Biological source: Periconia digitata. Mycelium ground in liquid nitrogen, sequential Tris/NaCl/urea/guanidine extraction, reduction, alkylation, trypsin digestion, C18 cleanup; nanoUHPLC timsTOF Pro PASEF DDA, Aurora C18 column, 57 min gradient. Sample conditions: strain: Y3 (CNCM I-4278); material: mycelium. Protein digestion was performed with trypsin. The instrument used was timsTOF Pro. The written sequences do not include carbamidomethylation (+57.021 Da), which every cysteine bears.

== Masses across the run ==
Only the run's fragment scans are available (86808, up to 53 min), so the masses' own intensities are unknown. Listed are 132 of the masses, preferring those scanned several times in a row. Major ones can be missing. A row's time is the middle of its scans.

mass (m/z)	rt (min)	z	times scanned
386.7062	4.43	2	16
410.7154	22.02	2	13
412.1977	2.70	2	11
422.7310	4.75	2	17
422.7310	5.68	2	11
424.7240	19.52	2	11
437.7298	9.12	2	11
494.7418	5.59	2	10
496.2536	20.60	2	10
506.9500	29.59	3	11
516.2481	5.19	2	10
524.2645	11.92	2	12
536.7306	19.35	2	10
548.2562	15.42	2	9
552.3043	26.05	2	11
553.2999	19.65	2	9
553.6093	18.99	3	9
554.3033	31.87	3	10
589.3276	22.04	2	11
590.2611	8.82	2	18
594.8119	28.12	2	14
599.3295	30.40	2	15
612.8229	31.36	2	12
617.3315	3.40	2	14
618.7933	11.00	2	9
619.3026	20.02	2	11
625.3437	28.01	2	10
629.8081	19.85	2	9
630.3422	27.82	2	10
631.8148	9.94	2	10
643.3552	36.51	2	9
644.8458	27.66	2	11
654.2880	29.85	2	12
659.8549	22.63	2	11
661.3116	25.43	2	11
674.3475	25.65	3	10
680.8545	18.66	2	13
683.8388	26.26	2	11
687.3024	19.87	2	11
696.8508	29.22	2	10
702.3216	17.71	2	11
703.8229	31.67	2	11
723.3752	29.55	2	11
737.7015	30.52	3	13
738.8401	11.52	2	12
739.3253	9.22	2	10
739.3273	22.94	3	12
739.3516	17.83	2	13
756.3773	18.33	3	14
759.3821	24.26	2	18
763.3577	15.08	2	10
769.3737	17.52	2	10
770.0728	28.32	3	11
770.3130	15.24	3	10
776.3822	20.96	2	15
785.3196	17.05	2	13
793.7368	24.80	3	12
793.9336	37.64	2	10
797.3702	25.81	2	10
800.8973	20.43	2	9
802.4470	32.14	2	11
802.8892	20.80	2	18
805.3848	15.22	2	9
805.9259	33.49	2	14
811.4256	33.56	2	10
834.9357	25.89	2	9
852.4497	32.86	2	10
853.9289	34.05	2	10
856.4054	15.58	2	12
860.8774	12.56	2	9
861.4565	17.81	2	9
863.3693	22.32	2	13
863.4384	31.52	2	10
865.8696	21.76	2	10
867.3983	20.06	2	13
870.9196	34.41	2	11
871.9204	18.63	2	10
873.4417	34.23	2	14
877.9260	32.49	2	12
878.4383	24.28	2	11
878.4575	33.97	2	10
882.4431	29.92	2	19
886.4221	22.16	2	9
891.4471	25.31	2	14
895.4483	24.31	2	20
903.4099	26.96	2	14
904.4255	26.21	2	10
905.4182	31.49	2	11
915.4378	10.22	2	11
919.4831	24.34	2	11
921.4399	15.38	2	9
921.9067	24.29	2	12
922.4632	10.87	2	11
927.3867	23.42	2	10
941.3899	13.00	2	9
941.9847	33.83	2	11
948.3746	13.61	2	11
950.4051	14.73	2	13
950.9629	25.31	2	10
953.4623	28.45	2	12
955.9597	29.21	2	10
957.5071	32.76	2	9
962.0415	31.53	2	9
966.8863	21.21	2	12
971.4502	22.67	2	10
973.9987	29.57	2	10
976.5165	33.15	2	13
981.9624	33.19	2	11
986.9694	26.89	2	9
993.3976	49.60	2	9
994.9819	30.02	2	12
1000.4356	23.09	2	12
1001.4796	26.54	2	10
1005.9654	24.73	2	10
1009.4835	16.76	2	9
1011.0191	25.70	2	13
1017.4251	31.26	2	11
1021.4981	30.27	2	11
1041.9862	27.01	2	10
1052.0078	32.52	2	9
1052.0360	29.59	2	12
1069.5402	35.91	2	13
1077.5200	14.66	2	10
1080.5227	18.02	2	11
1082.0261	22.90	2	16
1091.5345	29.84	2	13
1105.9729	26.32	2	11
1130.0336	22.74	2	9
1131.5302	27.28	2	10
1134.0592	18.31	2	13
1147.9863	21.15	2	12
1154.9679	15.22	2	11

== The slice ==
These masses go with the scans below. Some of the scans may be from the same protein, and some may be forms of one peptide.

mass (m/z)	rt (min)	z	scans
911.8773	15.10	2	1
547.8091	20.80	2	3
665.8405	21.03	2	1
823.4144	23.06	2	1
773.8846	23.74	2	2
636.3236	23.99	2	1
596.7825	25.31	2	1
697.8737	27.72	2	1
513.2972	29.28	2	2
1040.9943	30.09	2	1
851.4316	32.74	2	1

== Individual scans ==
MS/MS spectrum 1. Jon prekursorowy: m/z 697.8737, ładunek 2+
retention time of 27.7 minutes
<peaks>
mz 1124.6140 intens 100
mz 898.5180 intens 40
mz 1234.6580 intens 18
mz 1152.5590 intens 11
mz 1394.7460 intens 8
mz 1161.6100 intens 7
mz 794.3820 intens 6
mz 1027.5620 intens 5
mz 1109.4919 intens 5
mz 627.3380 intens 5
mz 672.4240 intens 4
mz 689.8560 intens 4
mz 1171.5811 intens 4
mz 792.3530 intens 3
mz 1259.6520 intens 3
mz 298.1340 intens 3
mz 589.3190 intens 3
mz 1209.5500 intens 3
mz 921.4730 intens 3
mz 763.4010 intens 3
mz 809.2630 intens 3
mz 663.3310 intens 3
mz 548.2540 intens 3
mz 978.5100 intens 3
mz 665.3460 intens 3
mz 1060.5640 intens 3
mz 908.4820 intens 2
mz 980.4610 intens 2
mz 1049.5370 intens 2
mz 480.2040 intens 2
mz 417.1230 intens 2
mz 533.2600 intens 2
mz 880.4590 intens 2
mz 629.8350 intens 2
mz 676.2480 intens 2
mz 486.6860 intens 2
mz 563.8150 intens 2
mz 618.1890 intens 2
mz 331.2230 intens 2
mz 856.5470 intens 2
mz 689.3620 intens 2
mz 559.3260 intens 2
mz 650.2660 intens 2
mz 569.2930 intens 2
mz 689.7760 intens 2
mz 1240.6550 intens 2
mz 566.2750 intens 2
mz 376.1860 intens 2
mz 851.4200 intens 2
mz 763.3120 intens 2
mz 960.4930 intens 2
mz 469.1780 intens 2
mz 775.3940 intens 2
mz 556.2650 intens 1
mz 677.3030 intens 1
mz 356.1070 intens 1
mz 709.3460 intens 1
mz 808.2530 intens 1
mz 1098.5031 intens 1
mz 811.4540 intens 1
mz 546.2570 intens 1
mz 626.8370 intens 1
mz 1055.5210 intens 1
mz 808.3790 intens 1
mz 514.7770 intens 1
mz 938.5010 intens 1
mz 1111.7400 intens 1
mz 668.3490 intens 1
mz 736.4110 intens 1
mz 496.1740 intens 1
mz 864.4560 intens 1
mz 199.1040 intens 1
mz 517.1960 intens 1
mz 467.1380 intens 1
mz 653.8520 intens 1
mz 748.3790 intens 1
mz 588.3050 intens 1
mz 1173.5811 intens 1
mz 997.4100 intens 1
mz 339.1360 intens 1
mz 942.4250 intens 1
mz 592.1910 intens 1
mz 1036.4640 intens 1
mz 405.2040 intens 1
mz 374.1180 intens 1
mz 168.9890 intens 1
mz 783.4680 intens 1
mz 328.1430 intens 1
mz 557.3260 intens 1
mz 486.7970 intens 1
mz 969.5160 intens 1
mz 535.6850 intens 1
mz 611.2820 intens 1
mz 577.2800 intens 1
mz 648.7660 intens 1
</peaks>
Peak annotations:
mz,ion
672.4240,y(6)
898.5180,y(8) +PE
1027.5620,y(9) +E
1124.6140,y(10) +P
626.8370,y(11)++ +Q
1234.6580,y(11)-H2O
653.8520,y(12)-NH3++
480.2040,b(5)-NH3
689.3620,prec-NH3++
1394.7460,prec
566.2750,int(PEPEI)
665.3460,int(PEPEIV)
Hits:
  AAQPEPEIVELAK (fair)

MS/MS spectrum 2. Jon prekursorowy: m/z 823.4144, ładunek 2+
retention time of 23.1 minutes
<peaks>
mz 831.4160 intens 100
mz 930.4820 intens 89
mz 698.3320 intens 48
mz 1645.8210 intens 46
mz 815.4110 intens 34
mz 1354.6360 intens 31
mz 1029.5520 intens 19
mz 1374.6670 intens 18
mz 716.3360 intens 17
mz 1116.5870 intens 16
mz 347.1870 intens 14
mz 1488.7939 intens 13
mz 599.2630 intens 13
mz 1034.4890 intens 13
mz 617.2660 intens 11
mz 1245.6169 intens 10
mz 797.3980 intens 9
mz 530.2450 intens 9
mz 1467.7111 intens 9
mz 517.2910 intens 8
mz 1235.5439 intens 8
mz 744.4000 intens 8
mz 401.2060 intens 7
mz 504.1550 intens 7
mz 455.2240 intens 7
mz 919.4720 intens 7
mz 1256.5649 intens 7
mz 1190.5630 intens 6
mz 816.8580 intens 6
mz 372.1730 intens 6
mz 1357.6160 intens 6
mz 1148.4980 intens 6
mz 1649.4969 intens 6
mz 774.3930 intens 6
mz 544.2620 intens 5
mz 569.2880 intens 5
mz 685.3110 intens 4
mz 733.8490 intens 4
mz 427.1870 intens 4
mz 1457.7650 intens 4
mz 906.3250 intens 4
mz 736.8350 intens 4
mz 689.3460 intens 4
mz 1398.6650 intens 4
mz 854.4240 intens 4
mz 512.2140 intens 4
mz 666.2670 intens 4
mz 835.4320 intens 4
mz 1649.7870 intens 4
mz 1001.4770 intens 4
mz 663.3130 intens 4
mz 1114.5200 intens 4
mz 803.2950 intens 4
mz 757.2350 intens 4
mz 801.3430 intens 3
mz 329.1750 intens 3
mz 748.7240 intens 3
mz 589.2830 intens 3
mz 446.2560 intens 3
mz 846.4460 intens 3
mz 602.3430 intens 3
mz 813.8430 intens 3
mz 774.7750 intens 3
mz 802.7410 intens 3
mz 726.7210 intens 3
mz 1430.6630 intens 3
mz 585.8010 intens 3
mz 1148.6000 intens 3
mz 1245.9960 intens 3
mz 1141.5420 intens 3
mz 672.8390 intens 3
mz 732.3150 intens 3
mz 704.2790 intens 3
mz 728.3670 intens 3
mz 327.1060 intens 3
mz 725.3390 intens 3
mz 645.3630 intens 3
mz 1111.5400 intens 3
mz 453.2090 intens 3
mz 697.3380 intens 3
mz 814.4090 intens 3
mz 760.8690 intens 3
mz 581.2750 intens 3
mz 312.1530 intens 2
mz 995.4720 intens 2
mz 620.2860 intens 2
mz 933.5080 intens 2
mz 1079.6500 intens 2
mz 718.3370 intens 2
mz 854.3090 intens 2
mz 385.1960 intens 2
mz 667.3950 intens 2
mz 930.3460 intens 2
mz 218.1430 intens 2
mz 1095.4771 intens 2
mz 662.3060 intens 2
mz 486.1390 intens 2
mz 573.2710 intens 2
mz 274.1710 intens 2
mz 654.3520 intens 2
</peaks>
Peak annotations:
mz,ion
347.1870,y(3) +EAK
446.2560,y(4) +V
517.2910,y(5) +A
645.3630,y(6) +Q
774.3930,y(7) +E
831.4160,y(8) +G
930.4820,y(9) +V
1029.5520,y(10) +V
1116.5870,y(11) +S
1245.6169,y(12) +E
1374.6670,y(13) +E
401.2060,b(4)
530.2450,b(5) +E
617.2660,b(6) +S
716.3360,b(7) +V
815.4110,b(8) +V
1001.4770,b(10) +GE
329.1750,y(3)-H2O
1357.6160,y(13)-NH3
599.2630,b(6)-H2O
698.3320,b(7)-H2O
797.3980,b(8)-H2O
854.4240,b(9)-H2O
1111.5400,b(11)-H2O
589.2830,a(6)
814.4090,prec-H2O++
1645.8210,prec
372.1730,int(IEE)
Hits:
  SAIEESVVGEQAVEAK (firm)

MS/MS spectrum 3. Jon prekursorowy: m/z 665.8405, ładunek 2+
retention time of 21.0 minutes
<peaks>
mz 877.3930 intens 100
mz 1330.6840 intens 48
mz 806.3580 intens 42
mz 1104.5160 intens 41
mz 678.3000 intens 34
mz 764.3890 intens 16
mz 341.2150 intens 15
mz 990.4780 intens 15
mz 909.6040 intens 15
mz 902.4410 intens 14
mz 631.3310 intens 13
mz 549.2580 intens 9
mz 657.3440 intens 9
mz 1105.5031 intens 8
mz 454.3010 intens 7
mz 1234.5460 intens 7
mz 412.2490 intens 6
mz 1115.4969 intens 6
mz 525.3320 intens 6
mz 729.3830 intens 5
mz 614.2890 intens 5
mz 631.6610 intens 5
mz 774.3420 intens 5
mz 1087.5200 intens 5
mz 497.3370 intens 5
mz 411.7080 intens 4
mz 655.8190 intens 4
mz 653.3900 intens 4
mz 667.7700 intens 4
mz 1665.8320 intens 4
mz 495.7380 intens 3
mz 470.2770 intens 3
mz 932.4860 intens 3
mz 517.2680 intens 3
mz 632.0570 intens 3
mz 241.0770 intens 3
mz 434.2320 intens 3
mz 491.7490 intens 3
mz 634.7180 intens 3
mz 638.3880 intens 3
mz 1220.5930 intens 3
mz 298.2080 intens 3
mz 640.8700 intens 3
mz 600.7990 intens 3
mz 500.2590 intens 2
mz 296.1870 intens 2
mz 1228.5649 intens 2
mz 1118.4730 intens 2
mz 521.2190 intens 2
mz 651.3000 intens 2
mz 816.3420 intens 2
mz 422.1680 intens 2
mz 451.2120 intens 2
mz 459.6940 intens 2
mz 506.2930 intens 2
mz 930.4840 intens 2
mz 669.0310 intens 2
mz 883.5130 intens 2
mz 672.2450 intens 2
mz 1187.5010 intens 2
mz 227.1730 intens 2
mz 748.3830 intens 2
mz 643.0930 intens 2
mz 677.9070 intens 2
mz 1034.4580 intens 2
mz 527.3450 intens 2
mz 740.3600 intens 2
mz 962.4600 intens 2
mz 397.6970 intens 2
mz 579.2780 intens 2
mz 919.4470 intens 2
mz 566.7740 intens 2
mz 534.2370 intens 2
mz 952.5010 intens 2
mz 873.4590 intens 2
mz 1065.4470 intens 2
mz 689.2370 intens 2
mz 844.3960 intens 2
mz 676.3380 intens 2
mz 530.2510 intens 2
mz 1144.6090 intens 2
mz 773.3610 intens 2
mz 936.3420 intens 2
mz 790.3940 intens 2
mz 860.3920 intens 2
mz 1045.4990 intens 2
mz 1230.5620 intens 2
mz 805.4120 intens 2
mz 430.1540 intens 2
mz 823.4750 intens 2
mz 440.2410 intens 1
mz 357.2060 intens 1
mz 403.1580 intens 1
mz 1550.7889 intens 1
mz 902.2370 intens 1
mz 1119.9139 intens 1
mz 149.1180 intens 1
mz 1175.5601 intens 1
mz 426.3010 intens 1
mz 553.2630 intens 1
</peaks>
Peak annotations:
mz,ion
549.2580,y(5)
678.3000,y(6) +E
806.3580,y(7) +Q
877.3930,y(8) +A
990.4780,y(9) +I
495.7380,y(9)++
1104.5160,y(10) +N
227.1730,b(2) +LL
341.2150,b(3) +N
454.3010,b(4) +I
525.3320,b(5) +A
653.3900,b(6) +Q
426.3010,a(4)
497.3370,a(5)
1330.6840,prec
412.2490,int(LNIA)
Hits:
  LLNIAQESESAR (firm)

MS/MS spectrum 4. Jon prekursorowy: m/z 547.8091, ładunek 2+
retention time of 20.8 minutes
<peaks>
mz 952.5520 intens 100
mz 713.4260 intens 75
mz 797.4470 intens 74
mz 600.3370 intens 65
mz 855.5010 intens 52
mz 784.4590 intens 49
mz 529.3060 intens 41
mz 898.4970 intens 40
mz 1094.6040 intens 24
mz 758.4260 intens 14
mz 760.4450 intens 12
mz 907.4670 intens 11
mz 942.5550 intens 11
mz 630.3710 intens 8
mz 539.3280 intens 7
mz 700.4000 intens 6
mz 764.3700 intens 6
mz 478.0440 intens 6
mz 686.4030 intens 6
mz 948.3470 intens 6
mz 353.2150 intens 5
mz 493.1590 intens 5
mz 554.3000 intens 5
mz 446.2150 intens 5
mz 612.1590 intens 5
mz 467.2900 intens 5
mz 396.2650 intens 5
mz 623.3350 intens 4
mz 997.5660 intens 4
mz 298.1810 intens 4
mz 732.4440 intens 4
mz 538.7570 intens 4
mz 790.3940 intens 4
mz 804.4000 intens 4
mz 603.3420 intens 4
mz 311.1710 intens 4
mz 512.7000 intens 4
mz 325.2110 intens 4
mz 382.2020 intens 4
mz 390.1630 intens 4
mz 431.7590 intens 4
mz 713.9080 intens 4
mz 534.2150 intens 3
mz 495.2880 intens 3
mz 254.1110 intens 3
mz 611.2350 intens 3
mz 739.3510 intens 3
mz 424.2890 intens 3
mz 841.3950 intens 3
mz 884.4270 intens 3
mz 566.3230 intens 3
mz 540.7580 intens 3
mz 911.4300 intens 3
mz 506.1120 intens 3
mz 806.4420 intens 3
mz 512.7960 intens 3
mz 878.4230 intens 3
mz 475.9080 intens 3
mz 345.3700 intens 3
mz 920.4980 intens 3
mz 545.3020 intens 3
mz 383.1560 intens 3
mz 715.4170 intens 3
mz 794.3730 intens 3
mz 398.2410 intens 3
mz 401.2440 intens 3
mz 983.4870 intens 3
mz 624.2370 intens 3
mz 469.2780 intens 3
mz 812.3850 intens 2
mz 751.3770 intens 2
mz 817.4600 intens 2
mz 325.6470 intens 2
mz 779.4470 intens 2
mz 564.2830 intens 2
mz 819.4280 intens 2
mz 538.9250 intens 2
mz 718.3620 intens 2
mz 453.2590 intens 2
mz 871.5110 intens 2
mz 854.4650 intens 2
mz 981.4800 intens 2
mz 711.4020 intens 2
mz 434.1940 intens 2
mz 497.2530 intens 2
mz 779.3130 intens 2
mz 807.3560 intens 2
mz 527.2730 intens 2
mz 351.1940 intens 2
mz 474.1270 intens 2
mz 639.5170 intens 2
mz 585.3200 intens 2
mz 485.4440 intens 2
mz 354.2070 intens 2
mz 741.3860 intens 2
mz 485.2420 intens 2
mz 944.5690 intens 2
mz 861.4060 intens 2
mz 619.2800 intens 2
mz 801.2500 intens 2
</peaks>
Peak annotations:
mz,ion
529.3060,y(5)
600.3370,y(6) +A
713.4260,y(7) +I
784.4590,y(8) +A
855.5010,y(9) +A
952.5520,y(10) +P
311.1710,b(4)
382.2020,b(5) +A
495.2880,b(6) +I
566.3230,b(7) +A
920.4980,b(11)
353.2150,int(PAAI)
Hits:
  AAPAAIAPSLGR (firm)

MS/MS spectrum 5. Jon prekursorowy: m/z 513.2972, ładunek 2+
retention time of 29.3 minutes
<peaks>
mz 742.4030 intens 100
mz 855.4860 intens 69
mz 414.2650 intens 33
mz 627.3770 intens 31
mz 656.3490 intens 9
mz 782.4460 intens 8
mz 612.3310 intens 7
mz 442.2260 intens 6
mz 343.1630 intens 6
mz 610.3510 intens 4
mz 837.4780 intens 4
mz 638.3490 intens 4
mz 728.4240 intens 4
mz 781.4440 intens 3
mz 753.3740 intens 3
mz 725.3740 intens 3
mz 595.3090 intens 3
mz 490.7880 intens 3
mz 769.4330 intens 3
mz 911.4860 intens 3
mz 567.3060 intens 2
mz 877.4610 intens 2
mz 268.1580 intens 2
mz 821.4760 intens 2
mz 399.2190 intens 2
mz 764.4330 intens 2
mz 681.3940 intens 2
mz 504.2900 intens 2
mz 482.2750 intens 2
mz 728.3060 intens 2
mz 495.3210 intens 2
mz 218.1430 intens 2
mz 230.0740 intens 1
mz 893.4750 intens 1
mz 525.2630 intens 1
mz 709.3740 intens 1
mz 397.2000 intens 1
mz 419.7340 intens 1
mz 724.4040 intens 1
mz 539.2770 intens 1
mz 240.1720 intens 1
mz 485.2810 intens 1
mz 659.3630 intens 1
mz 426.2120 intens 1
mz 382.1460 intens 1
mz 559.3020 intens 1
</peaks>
Peak annotations: -
Hits: unidentified

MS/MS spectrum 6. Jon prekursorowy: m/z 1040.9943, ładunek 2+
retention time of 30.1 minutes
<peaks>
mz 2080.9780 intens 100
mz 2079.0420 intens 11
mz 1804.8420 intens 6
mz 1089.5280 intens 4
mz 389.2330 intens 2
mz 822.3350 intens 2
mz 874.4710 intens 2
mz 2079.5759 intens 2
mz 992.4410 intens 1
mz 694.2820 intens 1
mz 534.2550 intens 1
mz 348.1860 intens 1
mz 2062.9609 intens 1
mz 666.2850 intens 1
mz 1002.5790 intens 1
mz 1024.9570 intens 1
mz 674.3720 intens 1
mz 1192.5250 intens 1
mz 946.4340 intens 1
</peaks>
Peak annotations:
mz,ion
389.2330,y(3) +IEK
674.3720,y(6) +DGL
1089.5280,y(11)
1804.8420,y(18)
348.1860,b(3) +YIA
534.2550,b(5) +DA
694.2820,b(6) +C
822.3350,b(7) +Q
992.4410,b(9) +GL
666.2850,a(6)
2080.9780,prec
Hits:
  YIADACQGLSEGAADGLIEK (good)

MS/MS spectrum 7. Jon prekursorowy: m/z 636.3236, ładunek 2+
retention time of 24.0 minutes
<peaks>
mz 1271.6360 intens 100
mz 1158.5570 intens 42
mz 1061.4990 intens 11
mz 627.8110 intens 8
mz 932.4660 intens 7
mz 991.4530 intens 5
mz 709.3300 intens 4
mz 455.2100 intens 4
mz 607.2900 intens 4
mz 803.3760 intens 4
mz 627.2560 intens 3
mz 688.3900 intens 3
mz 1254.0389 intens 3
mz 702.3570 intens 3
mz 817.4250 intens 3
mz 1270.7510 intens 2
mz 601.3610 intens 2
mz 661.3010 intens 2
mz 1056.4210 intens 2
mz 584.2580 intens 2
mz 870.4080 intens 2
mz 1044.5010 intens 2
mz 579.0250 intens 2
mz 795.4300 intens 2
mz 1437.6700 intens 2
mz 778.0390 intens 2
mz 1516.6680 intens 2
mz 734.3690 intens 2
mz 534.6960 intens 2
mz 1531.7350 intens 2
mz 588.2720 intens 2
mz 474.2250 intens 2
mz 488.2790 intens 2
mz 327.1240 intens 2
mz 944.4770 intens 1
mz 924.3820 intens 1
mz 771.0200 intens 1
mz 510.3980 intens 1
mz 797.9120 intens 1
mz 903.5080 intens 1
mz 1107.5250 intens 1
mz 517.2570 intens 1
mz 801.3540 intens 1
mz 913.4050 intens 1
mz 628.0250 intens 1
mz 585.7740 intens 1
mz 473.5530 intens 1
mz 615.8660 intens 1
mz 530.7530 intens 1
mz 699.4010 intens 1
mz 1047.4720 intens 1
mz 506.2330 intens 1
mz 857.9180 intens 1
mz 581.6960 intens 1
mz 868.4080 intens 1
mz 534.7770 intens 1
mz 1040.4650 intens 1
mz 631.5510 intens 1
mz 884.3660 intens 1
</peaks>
Peak annotations:
mz,ion
488.2790,y(4)
601.3610,y(5) +I
688.3900,y(6) +S
817.4250,y(7) +E
932.4660,y(8) +D
1061.4990,y(9) +E
1158.5570,y(10) +P
455.2100,b(4)
584.2580,b(5) +E
913.4050,b(8) +SIE
627.8110,prec-NH3++
1271.6360,prec
Hits:
  LPEDESIEIAR (firm)

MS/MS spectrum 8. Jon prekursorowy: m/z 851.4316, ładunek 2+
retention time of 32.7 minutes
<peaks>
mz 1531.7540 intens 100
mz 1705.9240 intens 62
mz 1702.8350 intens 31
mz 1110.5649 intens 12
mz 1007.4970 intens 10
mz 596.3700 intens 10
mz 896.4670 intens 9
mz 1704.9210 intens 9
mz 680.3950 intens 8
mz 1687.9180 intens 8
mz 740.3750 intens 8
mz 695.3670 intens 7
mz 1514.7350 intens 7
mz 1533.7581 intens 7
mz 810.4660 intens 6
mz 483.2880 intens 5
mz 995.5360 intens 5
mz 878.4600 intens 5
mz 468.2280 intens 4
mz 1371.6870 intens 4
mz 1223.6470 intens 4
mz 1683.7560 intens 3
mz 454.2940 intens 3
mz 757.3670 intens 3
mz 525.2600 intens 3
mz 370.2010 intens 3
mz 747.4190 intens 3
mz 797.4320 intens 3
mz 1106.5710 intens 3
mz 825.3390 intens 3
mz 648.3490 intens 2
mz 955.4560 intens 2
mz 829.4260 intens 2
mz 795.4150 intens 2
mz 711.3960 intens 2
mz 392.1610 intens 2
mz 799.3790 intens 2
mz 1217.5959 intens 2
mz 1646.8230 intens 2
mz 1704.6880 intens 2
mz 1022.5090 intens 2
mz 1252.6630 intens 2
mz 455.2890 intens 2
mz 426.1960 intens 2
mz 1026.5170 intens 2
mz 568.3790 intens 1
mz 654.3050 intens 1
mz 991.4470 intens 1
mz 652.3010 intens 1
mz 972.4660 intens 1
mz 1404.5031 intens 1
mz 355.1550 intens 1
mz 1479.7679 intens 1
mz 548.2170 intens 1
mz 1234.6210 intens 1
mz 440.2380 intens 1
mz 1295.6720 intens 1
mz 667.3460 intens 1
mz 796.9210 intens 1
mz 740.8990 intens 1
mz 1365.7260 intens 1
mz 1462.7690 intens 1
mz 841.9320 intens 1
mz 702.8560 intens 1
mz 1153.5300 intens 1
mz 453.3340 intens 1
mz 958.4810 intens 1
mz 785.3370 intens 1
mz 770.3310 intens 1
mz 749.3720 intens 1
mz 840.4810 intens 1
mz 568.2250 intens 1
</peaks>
Peak annotations:
mz,ion
648.3490,y(6)
747.4190,y(7) +V
878.4600,y(8) +M
1007.4970,y(9) +E
1106.5710,y(10) +V
1234.6210,y(11) +Q
1531.7540,y(14) +PAE
695.3670,b(7)
955.4560,b(9) +EM
1217.5959,y(11)-NH3
1514.7350,y(14)-NH3
757.3670,y(14)-H2O++
426.1960,int(PAEQ)
525.2600,int(PAEQV)
654.3050,int(PAEQVE)
Hits:
  GLPAEQVEMVDATLTK (good)

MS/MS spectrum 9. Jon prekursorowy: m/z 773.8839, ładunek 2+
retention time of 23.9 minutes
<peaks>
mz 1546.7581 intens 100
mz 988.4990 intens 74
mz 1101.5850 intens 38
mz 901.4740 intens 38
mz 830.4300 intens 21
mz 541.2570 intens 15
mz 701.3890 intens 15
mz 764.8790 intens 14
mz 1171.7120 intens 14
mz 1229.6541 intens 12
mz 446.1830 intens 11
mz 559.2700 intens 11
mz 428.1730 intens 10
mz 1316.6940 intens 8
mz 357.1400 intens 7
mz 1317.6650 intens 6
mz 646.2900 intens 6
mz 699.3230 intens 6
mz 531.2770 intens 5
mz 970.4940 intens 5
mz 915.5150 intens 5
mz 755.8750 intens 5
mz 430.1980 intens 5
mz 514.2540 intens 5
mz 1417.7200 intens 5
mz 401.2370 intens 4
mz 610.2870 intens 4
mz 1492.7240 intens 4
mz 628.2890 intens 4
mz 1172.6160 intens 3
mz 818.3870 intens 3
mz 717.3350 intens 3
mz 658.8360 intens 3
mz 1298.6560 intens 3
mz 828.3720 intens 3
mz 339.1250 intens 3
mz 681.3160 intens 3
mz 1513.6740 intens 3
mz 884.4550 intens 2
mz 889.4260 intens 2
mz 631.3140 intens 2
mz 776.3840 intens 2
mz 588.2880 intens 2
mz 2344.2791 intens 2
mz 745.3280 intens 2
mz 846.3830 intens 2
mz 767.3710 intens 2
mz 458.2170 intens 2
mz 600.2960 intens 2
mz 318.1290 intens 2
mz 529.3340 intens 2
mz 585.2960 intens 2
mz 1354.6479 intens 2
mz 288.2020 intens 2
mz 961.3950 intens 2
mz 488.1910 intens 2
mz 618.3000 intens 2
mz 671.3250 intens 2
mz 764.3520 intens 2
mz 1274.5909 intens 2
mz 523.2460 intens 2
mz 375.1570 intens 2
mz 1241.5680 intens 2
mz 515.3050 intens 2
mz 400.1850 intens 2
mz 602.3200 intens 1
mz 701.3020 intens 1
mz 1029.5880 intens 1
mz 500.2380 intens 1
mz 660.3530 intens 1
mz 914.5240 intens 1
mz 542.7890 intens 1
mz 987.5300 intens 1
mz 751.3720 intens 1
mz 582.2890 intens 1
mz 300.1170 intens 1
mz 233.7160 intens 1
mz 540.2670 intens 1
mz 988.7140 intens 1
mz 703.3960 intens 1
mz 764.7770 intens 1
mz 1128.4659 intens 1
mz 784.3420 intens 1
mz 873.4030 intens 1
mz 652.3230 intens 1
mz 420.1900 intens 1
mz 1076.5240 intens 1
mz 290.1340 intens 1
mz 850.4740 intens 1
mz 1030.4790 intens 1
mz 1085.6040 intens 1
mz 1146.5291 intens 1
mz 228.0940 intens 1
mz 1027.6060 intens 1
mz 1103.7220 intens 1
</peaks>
Peak annotations:
mz,ion
288.2020,y(2) +IR
529.3340,y(4) +QL
701.3890,y(6) +DG
830.4300,y(7) +E
901.4740,y(8) +A
988.4990,y(9) +S
1101.5850,y(10) +L
1172.6160,y(11) +A
1229.6541,y(12) +G
1316.6940,y(13) +S
658.8360,y(13)++
1417.7200,y(14) +T
318.1290,b(3) +ETS
375.1570,b(4) +G
446.1830,b(5) +A
559.2700,b(6) +L
646.2900,b(7) +S
717.3350,b(8) +A
846.3830,b(9) +E
961.3950,b(10) +D
884.4550,y(8)-NH3
970.4940,y(9)-H2O
542.7890,y(10)-NH3++
1298.6560,y(13)-H2O
300.1170,b(3)-H2O
357.1400,b(4)-H2O
428.1730,b(5)-H2O
541.2570,b(6)-H2O
628.2890,b(7)-H2O
699.3230,b(8)-H2O
828.3720,b(9)-H2O
1128.4659,b(12)-H2O
1241.5680,b(13)-H2O
1354.6479,b(14)-H2O
290.1340,a(3)
531.2770,a(6)
818.3870,a(9)
764.8790,prec-H2O++
1546.7581,prec
Hits:
  ETSGALSAEDGQLIR (firm)

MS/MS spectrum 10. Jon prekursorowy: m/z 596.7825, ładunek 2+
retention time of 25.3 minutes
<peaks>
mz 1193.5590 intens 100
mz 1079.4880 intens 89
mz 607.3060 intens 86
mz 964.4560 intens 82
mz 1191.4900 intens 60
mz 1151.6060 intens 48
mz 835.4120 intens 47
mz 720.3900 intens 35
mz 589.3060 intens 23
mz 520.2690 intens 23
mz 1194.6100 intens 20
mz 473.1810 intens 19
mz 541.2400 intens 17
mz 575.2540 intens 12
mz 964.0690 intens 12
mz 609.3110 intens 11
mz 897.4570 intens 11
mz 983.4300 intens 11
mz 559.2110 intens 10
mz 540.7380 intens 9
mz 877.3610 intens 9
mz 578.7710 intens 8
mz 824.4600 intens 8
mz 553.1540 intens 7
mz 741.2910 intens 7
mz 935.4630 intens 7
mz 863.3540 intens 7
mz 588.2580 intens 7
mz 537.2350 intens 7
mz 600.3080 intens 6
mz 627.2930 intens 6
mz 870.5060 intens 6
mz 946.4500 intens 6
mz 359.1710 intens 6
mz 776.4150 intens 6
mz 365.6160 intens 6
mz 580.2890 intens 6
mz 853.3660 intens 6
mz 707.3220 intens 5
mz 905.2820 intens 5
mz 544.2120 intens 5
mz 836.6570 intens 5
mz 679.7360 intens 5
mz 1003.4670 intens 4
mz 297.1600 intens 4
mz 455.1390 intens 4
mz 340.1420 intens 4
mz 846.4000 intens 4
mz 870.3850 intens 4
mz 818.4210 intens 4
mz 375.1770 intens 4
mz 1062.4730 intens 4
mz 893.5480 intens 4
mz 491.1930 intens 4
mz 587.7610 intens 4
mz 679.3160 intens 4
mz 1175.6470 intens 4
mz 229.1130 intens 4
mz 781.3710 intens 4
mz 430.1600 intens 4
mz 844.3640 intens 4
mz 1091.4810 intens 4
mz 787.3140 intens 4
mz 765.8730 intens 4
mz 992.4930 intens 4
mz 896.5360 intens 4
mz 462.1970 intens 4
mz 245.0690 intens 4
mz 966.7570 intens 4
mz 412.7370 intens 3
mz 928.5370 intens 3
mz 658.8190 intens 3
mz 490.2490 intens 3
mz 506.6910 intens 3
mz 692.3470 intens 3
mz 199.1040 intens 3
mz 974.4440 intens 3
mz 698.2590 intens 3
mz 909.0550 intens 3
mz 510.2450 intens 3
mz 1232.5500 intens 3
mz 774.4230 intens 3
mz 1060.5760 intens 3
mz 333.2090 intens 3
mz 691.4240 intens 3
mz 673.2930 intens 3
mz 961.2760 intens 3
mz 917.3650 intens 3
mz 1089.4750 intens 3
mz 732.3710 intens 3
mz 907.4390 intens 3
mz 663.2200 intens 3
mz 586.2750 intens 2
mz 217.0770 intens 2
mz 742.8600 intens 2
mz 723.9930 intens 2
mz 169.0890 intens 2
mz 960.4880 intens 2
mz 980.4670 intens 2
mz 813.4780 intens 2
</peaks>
Peak annotations:
mz,ion
520.2690,y(4)
607.3060,y(5) +S
720.3900,y(6) +I
835.4120,y(7) +D
964.4560,y(8) +E
1079.4880,y(9) +D
229.1130,b(2) +LD
473.1810,b(4) +ED
586.2750,b(5) +I
673.2930,b(6) +S
589.3060,y(5)-H2O
946.4500,y(8)-H2O
1062.4730,y(9)-NH3
340.1420,b(3)-H2O
Hits:
  LDEDISPEFK (firm)

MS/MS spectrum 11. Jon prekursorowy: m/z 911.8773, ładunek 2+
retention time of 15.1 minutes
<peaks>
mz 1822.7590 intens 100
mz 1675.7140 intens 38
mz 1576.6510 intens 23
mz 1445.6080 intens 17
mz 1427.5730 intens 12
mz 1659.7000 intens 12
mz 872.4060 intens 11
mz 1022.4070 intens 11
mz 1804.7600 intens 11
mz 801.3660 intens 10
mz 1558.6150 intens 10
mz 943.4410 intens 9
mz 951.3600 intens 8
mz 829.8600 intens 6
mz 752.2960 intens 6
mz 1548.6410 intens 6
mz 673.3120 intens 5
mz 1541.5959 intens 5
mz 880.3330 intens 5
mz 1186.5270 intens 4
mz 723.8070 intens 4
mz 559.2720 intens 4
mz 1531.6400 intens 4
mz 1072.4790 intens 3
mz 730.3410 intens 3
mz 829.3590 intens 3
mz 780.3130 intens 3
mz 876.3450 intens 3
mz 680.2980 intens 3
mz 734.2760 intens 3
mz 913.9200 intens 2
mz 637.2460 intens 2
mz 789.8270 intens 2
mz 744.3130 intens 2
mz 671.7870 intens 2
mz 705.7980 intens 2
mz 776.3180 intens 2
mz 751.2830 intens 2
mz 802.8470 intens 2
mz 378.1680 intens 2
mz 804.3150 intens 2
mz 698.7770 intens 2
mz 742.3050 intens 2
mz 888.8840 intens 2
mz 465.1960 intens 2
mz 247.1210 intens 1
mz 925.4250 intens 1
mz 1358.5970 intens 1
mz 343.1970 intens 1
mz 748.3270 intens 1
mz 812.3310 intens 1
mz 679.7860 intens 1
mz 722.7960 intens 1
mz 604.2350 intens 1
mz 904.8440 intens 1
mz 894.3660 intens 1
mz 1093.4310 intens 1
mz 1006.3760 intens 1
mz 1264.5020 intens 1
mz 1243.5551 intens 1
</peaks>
Peak annotations:
mz,ion
378.1680,y(3) +MVE
465.1960,y(4) +S
637.2460,y(6) +GD
751.2830,y(7) +N
880.3330,y(8) +E
951.3600,y(9) +A
1022.4070,y(10) +A
1093.4310,y(11) +A
1264.5020,y(13) +NG
343.1970,b(3) +KVD
559.2720,b(5) +DT
673.3120,b(6) +N
730.3410,b(7) +G
801.3660,b(8) +A
872.4060,b(9) +A
943.4410,b(10) +A
1072.4790,b(11) +E
1186.5270,b(12) +N
1243.5551,b(13) +G
1358.5970,b(14) +D
679.7860,b(14)++
1445.6080,b(15) +S
1576.6510,b(16) +M
1675.7140,b(17) +V
734.2760,y(7)-NH3
925.4250,b(10)-H2O
1427.5730,b(15)-H2O
1558.6150,b(16)-H2O
780.3130,b(16)-NH3++
829.3590,b(17)-H2O++
829.8600,b(17)-NH3++
1548.6410,a(16)
1822.7590,prec
Hits:
  KVDDTNGAAAENGDSMVE (firm)

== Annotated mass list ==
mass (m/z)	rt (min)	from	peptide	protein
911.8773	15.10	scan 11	KVDDTNGAAAENGDSMVE	Cap binding protein (A0A9W4UE49)
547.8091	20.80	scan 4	AAPAAIAPSLGR	Cap binding protein (A0A9W4UE49)
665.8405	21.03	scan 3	LLNIAQESESAR	Cap binding protein (A0A9W4UE49)
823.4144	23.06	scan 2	SAIEESVVGEQAVEAK	Cap binding protein (A0A9W4UE49)
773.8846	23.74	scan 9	ETSGALSAEDGQLIR	Cap binding protein (A0A9W4UE49)
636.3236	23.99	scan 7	LPEDESIEIAR	Cap binding protein (A0A9W4UE49)
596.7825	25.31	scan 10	LDEDISPEFK	Cap binding protein (A0A9W4UE49)
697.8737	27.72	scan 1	AAQPEPEIVELAK (uncertain)	Cap binding protein (A0A9W4UE49), if the peptide is right
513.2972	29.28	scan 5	unassigned	-
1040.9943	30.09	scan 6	YIADACQGLSEGAADGLIEK	Cap binding protein (A0A9W4UE49)
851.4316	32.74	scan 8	GLPAEQVEMVDATLTK	Cap binding protein (A0A9W4UE49)

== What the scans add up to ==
- Scans 2, 3, 4, 6, 7, 8, 9, 10 and 11: 9 peptides of Cap binding protein (PDIGIT_LOCUS6274, A0A9W4UE49). These scans cover residues 254-264, 625-636, 724-733, 814-825, 907-922, 933-967, 981-996 and 1013-1030 of its 1030 residues. Scan 1 may belong here too.